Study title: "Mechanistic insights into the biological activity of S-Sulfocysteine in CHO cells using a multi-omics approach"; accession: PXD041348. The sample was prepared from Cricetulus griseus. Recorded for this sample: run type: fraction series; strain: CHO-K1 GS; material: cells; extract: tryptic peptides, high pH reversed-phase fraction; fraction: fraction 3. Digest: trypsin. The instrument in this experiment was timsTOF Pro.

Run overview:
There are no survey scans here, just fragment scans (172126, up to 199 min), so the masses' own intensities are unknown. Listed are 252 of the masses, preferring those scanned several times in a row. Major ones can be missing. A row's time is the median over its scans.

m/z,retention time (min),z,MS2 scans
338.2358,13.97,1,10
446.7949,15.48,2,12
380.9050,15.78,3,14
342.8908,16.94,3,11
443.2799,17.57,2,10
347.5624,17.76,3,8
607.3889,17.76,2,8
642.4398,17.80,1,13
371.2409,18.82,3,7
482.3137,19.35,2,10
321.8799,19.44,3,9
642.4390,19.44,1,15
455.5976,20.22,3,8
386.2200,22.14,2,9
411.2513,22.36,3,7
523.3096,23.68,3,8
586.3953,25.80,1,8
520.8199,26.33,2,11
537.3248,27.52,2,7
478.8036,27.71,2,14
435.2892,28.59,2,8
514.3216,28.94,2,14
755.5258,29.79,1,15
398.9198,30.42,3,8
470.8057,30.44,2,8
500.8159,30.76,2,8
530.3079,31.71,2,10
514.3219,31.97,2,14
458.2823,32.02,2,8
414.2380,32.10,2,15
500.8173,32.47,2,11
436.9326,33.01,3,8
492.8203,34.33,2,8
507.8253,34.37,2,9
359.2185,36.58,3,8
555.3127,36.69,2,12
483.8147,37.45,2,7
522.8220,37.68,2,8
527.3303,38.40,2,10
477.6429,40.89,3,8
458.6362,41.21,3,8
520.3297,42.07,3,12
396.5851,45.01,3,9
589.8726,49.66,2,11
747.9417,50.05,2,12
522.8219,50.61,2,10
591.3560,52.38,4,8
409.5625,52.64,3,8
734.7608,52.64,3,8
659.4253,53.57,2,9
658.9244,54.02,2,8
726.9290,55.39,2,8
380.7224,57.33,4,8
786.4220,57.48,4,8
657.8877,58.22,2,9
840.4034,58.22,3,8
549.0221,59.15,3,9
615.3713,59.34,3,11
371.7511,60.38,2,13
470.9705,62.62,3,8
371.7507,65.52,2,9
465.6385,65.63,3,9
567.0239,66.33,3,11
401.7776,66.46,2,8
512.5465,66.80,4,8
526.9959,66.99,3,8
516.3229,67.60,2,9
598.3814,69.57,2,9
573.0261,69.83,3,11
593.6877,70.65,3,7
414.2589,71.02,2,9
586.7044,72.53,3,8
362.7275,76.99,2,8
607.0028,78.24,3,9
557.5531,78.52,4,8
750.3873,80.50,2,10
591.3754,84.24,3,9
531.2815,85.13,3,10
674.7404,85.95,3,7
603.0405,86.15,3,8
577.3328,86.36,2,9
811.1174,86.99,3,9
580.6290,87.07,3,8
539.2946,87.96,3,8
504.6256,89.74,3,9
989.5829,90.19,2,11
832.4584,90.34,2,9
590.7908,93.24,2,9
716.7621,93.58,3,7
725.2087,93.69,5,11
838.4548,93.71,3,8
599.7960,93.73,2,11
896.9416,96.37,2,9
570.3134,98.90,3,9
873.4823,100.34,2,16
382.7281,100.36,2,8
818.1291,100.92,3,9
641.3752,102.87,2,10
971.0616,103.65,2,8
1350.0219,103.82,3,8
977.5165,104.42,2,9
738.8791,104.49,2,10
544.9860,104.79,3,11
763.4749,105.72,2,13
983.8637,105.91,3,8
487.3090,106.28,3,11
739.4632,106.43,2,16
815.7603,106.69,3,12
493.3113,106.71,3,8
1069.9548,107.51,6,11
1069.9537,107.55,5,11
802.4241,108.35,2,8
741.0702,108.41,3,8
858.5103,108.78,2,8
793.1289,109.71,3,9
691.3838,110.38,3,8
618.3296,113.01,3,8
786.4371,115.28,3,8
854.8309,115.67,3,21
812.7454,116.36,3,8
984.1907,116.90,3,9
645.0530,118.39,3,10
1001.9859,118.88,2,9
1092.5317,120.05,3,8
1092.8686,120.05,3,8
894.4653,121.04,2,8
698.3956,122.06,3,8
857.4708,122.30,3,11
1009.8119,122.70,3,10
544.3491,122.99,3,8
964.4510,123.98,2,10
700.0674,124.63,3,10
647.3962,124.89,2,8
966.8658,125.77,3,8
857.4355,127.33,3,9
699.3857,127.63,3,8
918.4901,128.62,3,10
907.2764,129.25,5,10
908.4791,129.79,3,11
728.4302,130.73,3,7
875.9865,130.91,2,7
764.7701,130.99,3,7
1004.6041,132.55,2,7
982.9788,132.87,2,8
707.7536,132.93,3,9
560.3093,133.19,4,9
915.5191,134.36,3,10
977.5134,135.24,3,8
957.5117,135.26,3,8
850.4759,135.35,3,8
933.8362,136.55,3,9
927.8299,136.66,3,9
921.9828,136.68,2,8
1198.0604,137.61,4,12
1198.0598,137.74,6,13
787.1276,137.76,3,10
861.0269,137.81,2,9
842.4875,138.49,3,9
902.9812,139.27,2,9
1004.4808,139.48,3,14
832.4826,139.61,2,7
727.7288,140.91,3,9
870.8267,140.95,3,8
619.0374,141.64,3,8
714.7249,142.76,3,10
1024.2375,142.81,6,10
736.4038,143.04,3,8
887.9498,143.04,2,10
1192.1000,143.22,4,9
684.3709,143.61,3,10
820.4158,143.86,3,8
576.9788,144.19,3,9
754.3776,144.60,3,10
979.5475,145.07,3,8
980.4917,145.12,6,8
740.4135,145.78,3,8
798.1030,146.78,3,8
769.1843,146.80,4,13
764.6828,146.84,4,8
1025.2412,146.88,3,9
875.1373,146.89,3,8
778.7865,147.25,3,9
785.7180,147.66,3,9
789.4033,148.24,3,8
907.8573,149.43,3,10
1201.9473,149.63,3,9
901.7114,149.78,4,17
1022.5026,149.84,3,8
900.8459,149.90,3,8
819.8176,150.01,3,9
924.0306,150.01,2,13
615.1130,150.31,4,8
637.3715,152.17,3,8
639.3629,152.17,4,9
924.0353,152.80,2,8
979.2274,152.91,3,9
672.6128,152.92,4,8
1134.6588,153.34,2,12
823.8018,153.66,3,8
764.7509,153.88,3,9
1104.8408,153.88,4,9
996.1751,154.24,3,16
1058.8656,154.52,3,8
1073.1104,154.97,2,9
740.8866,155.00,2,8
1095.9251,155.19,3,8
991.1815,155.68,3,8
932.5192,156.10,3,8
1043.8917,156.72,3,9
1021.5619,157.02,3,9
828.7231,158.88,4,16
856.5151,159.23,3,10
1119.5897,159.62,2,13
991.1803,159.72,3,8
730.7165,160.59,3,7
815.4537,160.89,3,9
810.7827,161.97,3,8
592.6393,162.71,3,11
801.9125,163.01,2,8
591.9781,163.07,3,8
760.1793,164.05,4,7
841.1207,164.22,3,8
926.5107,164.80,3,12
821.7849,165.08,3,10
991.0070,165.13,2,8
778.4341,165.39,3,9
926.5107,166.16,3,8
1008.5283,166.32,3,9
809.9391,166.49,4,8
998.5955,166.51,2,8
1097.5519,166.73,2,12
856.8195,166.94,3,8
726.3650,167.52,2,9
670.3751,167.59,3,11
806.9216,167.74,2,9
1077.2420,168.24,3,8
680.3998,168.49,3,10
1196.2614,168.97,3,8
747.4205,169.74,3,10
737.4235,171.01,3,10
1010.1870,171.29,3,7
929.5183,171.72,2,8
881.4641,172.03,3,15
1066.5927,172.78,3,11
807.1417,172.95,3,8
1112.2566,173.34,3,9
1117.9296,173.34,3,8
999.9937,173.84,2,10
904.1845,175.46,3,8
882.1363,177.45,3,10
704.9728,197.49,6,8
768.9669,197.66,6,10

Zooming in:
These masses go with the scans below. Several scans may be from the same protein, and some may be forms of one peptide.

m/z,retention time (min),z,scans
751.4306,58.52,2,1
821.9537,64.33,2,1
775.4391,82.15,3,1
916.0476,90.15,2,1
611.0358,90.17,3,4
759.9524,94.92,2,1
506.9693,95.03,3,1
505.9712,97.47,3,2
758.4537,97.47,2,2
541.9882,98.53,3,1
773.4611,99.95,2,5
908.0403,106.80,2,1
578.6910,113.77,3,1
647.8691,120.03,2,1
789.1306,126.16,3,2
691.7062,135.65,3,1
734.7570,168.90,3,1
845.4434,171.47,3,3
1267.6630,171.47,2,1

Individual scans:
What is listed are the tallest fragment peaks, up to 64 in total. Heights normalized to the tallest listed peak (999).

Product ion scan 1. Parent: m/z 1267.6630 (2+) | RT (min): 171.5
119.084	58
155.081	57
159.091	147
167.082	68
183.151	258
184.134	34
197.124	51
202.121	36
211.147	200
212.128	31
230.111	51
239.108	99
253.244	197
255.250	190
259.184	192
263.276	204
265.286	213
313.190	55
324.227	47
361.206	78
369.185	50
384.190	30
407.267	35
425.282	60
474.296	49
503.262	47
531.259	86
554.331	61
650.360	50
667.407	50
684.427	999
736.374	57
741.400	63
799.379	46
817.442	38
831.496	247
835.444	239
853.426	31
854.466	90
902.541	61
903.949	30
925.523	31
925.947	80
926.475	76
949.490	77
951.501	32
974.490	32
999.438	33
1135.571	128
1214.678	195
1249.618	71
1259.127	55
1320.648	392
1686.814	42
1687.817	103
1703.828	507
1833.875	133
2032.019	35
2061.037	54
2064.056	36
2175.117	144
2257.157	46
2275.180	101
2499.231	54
Assignment: (tmtpro)-SDAASVNWNAPSQAFPLITQL (confident, 99%)
Ions assigned: 159.091 is W immonium | 230.111 is int. TQ | 324.227 is int. PLI | 361.206 is y3 | 384.190 is int. APSQ | 474.296 is y4 | 531.259 is int. PSQAF | 667.407 is y6-17 | 684.427 is y6 | 736.374 is b5 | 817.442 is b6-18 | 831.496 is y7 | 835.444 is b6 | 902.541 is y8 | 949.490 is b7 | 1135.571 is b8 | 1214.678 is y11 | 1249.618 is b9 | 1320.648 is b10 | 1686.814 is b14-17 | 1703.828 is b14 | 1833.875 is b15-17 | 2061.037 is b17 | 2257.157 is b19-18 | 2275.180 is b19

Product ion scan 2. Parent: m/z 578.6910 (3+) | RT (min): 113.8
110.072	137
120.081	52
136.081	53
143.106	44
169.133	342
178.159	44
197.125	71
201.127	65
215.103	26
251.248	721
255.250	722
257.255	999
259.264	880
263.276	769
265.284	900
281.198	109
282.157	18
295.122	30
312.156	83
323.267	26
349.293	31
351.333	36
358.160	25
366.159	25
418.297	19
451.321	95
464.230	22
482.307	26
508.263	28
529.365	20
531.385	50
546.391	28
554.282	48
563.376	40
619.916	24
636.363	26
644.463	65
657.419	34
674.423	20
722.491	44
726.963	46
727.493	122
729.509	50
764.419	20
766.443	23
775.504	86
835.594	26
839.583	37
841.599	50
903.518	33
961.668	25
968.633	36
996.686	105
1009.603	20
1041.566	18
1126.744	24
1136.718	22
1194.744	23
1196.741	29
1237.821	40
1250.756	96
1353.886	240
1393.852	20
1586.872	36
Assignment: (ac)-AAPVDLELK(tmtpro)K(tmtpro) (fairly confident, 90%)
Ions assigned: 451.321 is y1 | 563.376 is y4^2 | 619.916 is y5^2 | 726.963 is y7^2 | 775.504 is y8^2 | 1353.886 is y6

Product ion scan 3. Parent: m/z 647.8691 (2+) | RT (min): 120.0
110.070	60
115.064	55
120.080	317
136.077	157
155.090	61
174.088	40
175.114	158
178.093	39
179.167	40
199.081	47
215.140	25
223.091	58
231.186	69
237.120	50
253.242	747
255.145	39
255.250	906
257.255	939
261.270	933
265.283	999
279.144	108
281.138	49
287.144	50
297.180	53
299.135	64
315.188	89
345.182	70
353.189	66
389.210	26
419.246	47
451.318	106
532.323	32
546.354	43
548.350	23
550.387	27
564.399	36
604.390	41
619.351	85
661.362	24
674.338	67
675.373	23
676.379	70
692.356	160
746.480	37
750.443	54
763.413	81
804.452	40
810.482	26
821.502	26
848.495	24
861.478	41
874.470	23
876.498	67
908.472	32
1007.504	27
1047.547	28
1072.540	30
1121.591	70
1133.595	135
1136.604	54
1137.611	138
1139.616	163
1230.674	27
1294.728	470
Assignment: (tmtpro)-ELESLFPR (fairly confident, 90%)
Ions assigned: 120.080 is F immonium | 255.145 is y2-17 | 532.323 is y4 | 619.351 is y5 | 676.379 is b3 | 763.413 is b4 | 861.478 is y7 | 876.498 is b5 | 1294.728 is p

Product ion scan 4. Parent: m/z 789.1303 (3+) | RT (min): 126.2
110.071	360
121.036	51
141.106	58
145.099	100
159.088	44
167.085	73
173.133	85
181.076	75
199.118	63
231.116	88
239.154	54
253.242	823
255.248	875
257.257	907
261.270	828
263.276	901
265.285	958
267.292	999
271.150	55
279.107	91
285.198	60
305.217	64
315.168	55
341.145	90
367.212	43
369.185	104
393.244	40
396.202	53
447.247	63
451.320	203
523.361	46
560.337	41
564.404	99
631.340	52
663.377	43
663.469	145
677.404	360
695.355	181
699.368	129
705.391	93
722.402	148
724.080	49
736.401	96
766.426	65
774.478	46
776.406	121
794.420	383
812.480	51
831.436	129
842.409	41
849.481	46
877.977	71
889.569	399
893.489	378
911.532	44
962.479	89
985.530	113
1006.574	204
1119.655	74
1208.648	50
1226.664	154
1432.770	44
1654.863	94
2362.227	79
Assignment: (tmtpro)-DSTSVVLIQQTPEVIK(tmtpro) (confident, 99%)
Ions assigned: 305.217 is cleaved tag | 451.320 is y1 | 564.404 is y2 | 663.469 is y3 | 695.355 is b4 | 766.426 is a5 | 776.406 is b5-18 | 794.420 is b5 | 889.569 is y5 | 893.489 is b6 | 1006.574 is b7 | 1119.655 is b8

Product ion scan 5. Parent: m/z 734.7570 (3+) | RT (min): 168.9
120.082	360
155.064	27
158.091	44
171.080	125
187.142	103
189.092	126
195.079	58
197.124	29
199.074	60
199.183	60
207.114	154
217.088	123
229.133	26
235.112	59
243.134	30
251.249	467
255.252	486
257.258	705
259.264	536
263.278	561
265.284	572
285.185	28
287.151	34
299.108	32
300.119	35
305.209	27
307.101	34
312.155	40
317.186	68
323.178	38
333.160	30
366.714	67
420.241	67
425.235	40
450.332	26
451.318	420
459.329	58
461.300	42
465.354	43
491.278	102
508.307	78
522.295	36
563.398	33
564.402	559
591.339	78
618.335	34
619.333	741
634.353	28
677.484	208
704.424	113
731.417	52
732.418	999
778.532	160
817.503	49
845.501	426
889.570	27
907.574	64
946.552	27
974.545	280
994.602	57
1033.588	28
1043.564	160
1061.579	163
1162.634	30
Assignment: (tmtpro)-DAQLLESFSETLLK(tmtpro) (confident, 99%)
Ions assigned: 120.082 is F immonium | 243.134 is int. LE | 420.241 is b1 | 451.318 is y1 | 491.278 is b2 | 564.402 is y2 | 591.339 is a3 | 619.333 is b3 | 677.484 is y3 | 704.424 is a4 | 732.418 is b4 | 778.532 is y4 | 817.503 is a5 | 845.501 is b5 | 889.570 is y5-18 | 907.574 is y5 | 946.552 is a6 | 974.545 is b6 | 994.602 is y6 | 1043.564 is b7-18 | 1061.579 is b7

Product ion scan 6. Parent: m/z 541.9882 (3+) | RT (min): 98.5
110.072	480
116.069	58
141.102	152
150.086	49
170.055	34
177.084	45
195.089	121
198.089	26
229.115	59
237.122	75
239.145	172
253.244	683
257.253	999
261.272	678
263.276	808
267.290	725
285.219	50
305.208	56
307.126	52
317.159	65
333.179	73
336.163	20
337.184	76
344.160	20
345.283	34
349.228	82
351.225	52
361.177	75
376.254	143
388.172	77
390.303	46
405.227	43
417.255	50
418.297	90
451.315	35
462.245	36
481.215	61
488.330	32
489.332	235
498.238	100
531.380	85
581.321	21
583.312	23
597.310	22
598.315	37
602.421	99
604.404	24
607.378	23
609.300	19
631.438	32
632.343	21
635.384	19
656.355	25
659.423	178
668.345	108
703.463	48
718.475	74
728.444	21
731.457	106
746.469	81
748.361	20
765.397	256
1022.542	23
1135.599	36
Assignment: (tmtpro)-ALLGSLPAVHGER (confident, 99%)
Ions assigned: 110.072 is H immonium | 344.160 is y3-17 | 361.177 is y3 | 376.254 is b1 | 462.245 is int. PAVHG | 481.215 is y4-17 | 489.332 is b2 | 498.238 is y4 | 597.310 is y5 | 602.421 is b3 | 668.345 is y6 | 718.475 is a5 | 746.469 is b5 | 748.361 is y7-17 | 765.397 is y7 | 1022.542 is y10

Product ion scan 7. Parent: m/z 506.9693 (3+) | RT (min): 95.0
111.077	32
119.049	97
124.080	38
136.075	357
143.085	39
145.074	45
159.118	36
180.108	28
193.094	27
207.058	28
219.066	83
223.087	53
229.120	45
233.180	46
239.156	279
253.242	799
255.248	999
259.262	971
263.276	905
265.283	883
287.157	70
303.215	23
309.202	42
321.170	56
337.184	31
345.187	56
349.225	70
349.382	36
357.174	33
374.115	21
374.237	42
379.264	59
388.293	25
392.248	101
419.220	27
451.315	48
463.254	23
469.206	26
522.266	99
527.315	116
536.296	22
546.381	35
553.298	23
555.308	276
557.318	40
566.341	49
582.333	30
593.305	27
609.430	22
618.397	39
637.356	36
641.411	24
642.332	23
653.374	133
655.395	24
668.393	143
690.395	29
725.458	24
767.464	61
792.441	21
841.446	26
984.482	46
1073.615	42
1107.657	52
Assignment: (tmtpro)-SYLVVSDK(tmtpro) (confident, 99%)
Ions assigned: 136.075 is Y immonium | 392.248 is b1 | 451.315 is y1 | 527.315 is a2 | 555.308 is b2 | 566.341 is y2 | 653.374 is y3 | 668.393 is b3 | 767.464 is b4

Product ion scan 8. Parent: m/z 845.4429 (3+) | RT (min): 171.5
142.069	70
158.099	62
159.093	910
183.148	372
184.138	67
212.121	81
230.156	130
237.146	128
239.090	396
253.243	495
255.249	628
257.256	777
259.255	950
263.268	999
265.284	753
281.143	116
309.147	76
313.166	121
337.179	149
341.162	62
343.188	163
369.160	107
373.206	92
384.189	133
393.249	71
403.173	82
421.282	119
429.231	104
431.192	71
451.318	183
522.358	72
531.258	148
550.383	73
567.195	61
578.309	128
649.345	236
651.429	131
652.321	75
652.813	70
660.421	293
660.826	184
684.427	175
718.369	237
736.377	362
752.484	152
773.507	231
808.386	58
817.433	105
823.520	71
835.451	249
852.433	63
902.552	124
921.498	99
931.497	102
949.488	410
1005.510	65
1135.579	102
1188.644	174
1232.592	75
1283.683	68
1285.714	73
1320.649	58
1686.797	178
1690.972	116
Same neutral mass as scan 1, in a different charge state and at about the same time. Shared peaks include that scan's b5, b6, b7, b8, b10 and y6.
Assignment: (tmtpro)-SDAASVNWNAPSQAFPLITQL (confident, 99%)
Ions assigned: 159.093 is W immonium | 384.189 is int. APSQ | 531.258 is int. PSQAF | 578.309 is b3 | 649.345 is b4 | 684.427 is y6 | 718.369 is b5-18 | 736.377 is b5 | 817.433 is b6-18 | 835.451 is b6 | 921.498 is a7 | 949.488 is b7 | 1135.579 is b8 | 1232.592 is b9-17 | 1285.714 is y12 | 1320.649 is b10 | 1686.797 is b14-17

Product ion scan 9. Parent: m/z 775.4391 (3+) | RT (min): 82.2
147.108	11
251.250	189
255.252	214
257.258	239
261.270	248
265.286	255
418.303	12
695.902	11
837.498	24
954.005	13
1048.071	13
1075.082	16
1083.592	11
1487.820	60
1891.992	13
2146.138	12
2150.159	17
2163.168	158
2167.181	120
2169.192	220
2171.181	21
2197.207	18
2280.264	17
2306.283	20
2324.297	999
Assignment: (tmtpro)-LASQTNRPVTDSLGEK(tmtpro) (tentative, 60%) or something unlisted (tentative, 40%)
Ions assigned: 418.303 is b1 | 837.498 is y5 | 954.005 is y15^2 | 1487.820 is b11 | 2324.297 is p

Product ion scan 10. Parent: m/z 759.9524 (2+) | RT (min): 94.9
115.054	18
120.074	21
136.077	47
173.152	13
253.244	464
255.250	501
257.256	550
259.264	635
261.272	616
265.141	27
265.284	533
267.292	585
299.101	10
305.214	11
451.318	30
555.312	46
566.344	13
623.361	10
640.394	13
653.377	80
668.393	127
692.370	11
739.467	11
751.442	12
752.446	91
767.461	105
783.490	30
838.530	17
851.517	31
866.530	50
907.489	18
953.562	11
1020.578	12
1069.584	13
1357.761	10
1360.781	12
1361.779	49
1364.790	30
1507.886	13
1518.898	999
The same neutral mass as scan 7, at another charge and at about the same time. The peaks in common include that scan's b2, b3, b4, y1, y2 and y3.
Assignment: (tmtpro)-SYLVVSDK(tmtpro) (fairly confident, 90%)
Ions assigned: 136.077 is Y immonium | 305.214 is cleaved tag | 451.318 is y1 | 555.312 is b2 | 566.344 is y2 | 640.394 is a3 | 653.377 is y3 | 668.393 is b3 | 739.467 is a4 | 751.442 is p-17^2 | 752.446 is y4 | 767.461 is b4 | 838.530 is a5 | 851.517 is y5 | 866.530 is b5 | 953.562 is b6 | 1518.898 is p

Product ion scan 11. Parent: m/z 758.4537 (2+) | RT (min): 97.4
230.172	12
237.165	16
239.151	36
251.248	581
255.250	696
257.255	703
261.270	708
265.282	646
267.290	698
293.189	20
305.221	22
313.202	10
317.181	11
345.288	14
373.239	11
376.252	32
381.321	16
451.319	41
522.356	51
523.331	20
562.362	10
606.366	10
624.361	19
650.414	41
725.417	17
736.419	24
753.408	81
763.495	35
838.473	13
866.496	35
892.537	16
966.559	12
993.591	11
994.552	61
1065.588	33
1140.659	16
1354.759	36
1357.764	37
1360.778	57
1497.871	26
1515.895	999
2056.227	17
Assignment: (tmtpro)-AFTELQAK(tmtpro) (fairly confident, 90%)
Ions assigned: 376.252 is b1 | 451.319 is y1 | 522.356 is y2 | 606.366 is b3-18 | 624.361 is b3 | 650.414 is y3 | 725.417 is a4 | 753.408 is b4 | 763.495 is y4 | 866.496 is b5 | 892.537 is y5 | 966.559 is a6 | 993.591 is y6 | 994.552 is b6 | 1065.588 is b7 | 1140.659 is y7 | 1515.895 is p

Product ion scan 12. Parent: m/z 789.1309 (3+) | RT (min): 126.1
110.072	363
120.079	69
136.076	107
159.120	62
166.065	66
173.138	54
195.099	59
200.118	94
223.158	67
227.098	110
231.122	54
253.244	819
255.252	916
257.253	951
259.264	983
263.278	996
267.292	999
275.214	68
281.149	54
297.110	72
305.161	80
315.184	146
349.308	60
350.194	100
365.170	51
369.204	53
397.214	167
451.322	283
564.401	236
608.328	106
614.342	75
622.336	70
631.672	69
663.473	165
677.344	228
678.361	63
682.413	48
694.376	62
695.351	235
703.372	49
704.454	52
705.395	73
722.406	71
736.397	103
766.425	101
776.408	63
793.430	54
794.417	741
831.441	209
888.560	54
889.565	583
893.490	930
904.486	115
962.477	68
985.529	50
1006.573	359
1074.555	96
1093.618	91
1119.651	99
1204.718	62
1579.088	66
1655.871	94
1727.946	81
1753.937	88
The same precursor as scan 4 and at about the same time. Shared peaks include scan 4's b5, b6, b7, b8, y1, y2, y3 and y5.
Assignment: (tmtpro)-DSTSVVLIQQTPEVIK(tmtpro) (confident, 99%)
Ions assigned: 451.322 is y1 | 564.401 is y2 | 608.328 is b3 | 663.473 is y3 | 677.344 is b4-18 | 695.351 is b4 | 766.425 is a5 | 776.408 is b5-18 | 794.417 is b5 | 889.565 is y5 | 893.490 is b6 | 1006.573 is b7 | 1119.651 is b8

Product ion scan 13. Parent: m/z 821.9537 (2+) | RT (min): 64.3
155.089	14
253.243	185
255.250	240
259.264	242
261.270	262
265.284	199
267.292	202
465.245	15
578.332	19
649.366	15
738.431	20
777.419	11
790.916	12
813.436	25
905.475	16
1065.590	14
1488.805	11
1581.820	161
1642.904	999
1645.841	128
Assignment: (tmtpro)-C(cam)IAQQASEK(tmtpro) (fairly confident, 90%)
Ions assigned: 465.245 is b1 | 578.332 is b2 | 649.366 is b3 | 738.431 is y4 | 777.419 is b4 | 813.436 is p-17^2 | 905.475 is b5 | 1065.590 is y7 | 1642.904 is p

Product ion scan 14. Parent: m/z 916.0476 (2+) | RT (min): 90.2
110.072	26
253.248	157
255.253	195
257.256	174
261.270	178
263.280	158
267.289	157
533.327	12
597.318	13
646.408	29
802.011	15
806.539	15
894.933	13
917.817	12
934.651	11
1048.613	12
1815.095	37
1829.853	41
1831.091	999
Assignment: (tmtpro)-EVIHNQLLEK(tmtpro) (fairly confident, 90%)
Ions assigned: 110.072 is H immonium | 533.327 is b2 | 646.408 is b3 | 806.539 is y4 | 1048.613 is y6 | 1831.091 is p

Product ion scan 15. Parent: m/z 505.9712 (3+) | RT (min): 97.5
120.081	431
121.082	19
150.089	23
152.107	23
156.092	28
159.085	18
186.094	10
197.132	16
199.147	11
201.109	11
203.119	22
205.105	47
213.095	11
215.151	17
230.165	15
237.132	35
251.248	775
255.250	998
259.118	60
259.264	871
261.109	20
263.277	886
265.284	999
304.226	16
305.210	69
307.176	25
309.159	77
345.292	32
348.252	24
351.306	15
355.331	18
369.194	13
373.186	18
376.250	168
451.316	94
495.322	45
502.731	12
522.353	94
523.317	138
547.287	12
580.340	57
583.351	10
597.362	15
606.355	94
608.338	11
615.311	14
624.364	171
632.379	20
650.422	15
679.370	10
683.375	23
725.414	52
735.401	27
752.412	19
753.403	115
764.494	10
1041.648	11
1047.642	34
The same neutral mass as scan 11, in a different charge state and at about the same time. The peaks in common include that scan's b1, b3, b4, y1 and y2.
Assignment: (tmtpro)-AFTELQAK(tmtpro) (confident, 99%)
Ions assigned: 120.081 is F immonium | 305.210 is cleaved tag | 348.252 is a1 | 376.250 is b1 | 451.316 is y1 | 495.322 is a2 | 522.353 is y2 | 523.317 is b2 | 606.355 is b3-18 | 624.364 is b3 | 725.414 is a4 | 735.401 is b4-18 | 753.403 is b4

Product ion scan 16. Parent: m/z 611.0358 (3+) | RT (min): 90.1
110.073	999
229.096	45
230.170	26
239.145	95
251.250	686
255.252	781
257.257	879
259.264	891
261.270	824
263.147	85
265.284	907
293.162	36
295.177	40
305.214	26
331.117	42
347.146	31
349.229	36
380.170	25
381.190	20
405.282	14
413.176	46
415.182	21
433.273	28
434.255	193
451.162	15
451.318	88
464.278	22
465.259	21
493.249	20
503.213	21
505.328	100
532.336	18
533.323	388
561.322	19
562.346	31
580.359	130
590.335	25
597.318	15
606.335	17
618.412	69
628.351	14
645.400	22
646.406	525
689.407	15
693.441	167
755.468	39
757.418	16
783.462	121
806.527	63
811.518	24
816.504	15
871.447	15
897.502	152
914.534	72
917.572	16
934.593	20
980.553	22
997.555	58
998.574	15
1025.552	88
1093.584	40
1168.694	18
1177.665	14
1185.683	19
Same neutral mass as scan 14, at another charge and at about the same time. The peaks in common include that scan's b2, b3 and y4.
Assignment: (tmtpro)-EVIHNQLLEK(tmtpro) (confident, 99%)
Ions assigned: 110.073 is H immonium | 305.214 is cleaved tag | 434.255 is b1 | 451.318 is y1 | 493.249 is int. IHNQ | 505.328 is a2 | 533.323 is b2 | 562.346 is y2-18 | 580.359 is y2 | 618.412 is a3 | 646.406 is b3 | 693.441 is y3 | 755.468 is a4 | 783.462 is b4 | 806.527 is y4 | 897.502 is b5 | 1185.683 is y7

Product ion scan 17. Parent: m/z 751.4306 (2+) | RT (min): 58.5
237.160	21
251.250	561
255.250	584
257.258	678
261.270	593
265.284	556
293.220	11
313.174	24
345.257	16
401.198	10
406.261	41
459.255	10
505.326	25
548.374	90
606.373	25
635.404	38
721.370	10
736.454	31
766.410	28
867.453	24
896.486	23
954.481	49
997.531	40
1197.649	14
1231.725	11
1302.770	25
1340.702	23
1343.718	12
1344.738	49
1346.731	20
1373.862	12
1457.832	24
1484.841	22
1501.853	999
Assignment: (tmtpro)-TVTC(cam)TSPK(tmtpro) (fairly confident, 90%)
Ions assigned: 406.261 is b1 | 505.326 is b2 | 548.374 is y2 | 606.373 is b3 | 635.404 is y3 | 736.454 is y4 | 766.410 is b4 | 867.453 is b5 | 896.486 is y5 | 954.481 is b6 | 997.531 is y6 | 1501.853 is p

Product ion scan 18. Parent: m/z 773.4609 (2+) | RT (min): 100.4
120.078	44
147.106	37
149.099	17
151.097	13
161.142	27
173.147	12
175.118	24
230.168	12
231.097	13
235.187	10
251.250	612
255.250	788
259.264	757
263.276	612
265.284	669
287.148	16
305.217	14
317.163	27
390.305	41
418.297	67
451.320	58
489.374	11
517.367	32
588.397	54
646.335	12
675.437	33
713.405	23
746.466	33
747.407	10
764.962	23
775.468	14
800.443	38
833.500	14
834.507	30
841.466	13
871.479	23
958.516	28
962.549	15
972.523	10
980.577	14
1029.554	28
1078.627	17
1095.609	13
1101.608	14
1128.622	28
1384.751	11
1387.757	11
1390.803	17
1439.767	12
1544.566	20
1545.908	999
Assignment: (tmtpro)-IVASASFDK(tmtpro) (fairly confident, 90%)
Ions assigned: 120.078 is F immonium | 305.217 is cleaved tag | 390.305 is a1 | 418.297 is b1 | 451.320 is y1 | 489.374 is a2 | 517.367 is b2 | 588.397 is b3 | 675.437 is b4 | 713.405 is y3 | 746.466 is b5 | 764.962 is p-17^2 | 800.443 is y4 | 833.500 is b6 | 871.479 is y5 | 958.516 is y6 | 962.549 is b7-18 | 980.577 is b7 | 1029.554 is y7 | 1095.609 is b8 | 1128.622 is y8 | 1545.908 is p

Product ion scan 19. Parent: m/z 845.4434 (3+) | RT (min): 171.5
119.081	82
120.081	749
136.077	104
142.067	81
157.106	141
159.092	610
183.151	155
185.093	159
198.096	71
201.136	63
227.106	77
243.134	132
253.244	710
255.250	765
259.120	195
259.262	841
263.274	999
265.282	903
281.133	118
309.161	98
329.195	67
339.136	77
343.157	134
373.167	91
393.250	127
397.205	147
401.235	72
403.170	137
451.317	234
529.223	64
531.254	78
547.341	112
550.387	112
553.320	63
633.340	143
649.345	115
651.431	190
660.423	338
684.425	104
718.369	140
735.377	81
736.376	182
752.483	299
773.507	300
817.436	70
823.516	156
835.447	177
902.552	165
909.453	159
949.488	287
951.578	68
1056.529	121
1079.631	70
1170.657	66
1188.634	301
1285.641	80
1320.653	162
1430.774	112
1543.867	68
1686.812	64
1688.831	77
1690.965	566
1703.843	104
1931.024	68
Same precursor as scan 8 and at about the same time. Shared peaks include that scan's b4, b5, b6, b7, b10 and y6.
Assignment: (tmtpro)-SDAASVNWNAPSQAFPLITQL (fairly confident, 90%)
Ions assigned: 120.081 is F immonium | 159.092 is W immonium | 243.134 is y2-17 | 531.254 is int. PSQAF | 649.345 is b4 | 684.425 is y6 | 718.369 is b5-18 | 736.376 is b5 | 817.436 is b6-18 | 835.447 is b6 | 949.488 is b7 | 1320.653 is b10 | 1686.812 is b14-17 | 1703.843 is b14

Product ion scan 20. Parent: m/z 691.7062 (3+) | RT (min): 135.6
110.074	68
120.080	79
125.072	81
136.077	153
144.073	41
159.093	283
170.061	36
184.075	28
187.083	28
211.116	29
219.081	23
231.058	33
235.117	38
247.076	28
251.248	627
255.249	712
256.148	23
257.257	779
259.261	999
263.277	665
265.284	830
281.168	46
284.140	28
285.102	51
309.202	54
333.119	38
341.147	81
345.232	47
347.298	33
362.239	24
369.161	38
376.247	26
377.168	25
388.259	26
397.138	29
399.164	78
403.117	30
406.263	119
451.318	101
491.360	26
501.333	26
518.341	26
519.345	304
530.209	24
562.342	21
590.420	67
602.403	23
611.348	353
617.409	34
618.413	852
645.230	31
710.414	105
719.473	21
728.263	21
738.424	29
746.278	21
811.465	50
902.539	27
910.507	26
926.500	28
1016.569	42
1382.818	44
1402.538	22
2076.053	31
Assignment: (tmtpro)-TIVPWDMDTVC(cam)K(tmtpro) (confident, 99%)
Ions assigned: 159.093 is W immonium | 399.164 is int. PWD | 406.263 is b1 | 451.318 is y1 | 501.333 is b2-18 | 519.345 is b2 | 530.209 is int. PWDM | 590.420 is a3 | 611.348 is y2 | 618.413 is b3 | 645.230 is int. PWDMD | 710.414 is y3 | 746.278 is int. PWDMDT | 811.465 is y4 | 926.500 is y5 | 1016.569 is b6

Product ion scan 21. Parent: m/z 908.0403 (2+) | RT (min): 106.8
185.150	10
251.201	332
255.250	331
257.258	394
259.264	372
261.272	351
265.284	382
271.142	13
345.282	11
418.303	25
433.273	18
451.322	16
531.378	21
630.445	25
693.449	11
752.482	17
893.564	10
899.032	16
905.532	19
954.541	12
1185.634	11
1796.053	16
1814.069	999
Assignment: (tmtpro)-LLVSGSSDSTLK(tmtpro) (fairly confident, 90%)
Ions assigned: 418.303 is b1 | 451.322 is y1 | 531.378 is b2 | 630.445 is b3 | 752.482 is y4 | 899.032 is p-18^2 | 954.541 is y6 | 1185.634 is y9

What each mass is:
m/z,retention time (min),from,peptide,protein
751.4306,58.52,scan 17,(tmtpro)-TVTC(cam)TSPK(tmtpro),Tbcd
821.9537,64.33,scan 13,(tmtpro)-C(cam)IAQQASEK(tmtpro),Tbcd
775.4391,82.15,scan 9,(tmtpro)-LASQTNRPVTDSLGEK(tmtpro) (uncertain),"Tbcd, if the peptide is right"
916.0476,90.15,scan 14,(tmtpro)-EVIHNQLLEK(tmtpro),Pfdn1
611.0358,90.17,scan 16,(tmtpro)-EVIHNQLLEK(tmtpro),Pfdn1
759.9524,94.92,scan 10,(tmtpro)-SYLVVSDK(tmtpro),Tbcd
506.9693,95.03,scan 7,(tmtpro)-SYLVVSDK(tmtpro),Tbcd
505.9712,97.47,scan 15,(tmtpro)-AFTELQAK(tmtpro),Pfdn1
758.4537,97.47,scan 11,(tmtpro)-AFTELQAK(tmtpro),Pfdn1
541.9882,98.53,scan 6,(tmtpro)-ALLGSLPAVHGER,Tbcd
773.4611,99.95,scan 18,(tmtpro)-IVASASFDK(tmtpro),Nle1
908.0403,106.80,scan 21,(tmtpro)-LLVSGSSDSTLK(tmtpro),Nle1
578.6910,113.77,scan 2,(ac)-AAPVDLELK(tmtpro)K(tmtpro),Pfdn1
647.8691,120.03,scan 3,(tmtpro)-ELESLFPR,Tbcd
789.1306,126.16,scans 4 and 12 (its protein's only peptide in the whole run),(tmtpro)-DSTSVVLIQQTPEVIK(tmtpro),Ppp2r3a (rests on one peptide)
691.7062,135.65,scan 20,(tmtpro)-TIVPWDMDTVC(cam)K(tmtpro),Bckdhb
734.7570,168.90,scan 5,(tmtpro)-DAQLLESFSETLLK(tmtpro),Tbcd
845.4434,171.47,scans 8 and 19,(tmtpro)-SDAASVNWNAPSQAFPLITQL,Tbcd
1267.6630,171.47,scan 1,(tmtpro)-SDAASVNWNAPSQAFPLITQL,Tbcd

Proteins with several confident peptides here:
- Scans 1, 3, 5, 6, 7, 8, 10, 13, 17 and 19: 7 peptides of Tubulin-specific chaperone D (Tbcd, A0A9J7GD53). These scans cover residues 47-59, 204-211, 811-818, 917-925, 956-984 and 1027-1040 of its 1205 residues. Scan 9 may belong here too.
- Scans 2, 11, 14, 15 and 16: 3 peptides of Prefoldin subunit 1 (Pfdn1, A0A8C2MTB7). These scans cover residues 2-19 and 74-83 of its 122 residues.
- Scans 18 and 21: 2 peptides of Notchless protein homolog 1 (Nle1, A0A9J7GD12). These scans cover residues 388-396 and 430-441 of its 487 residues.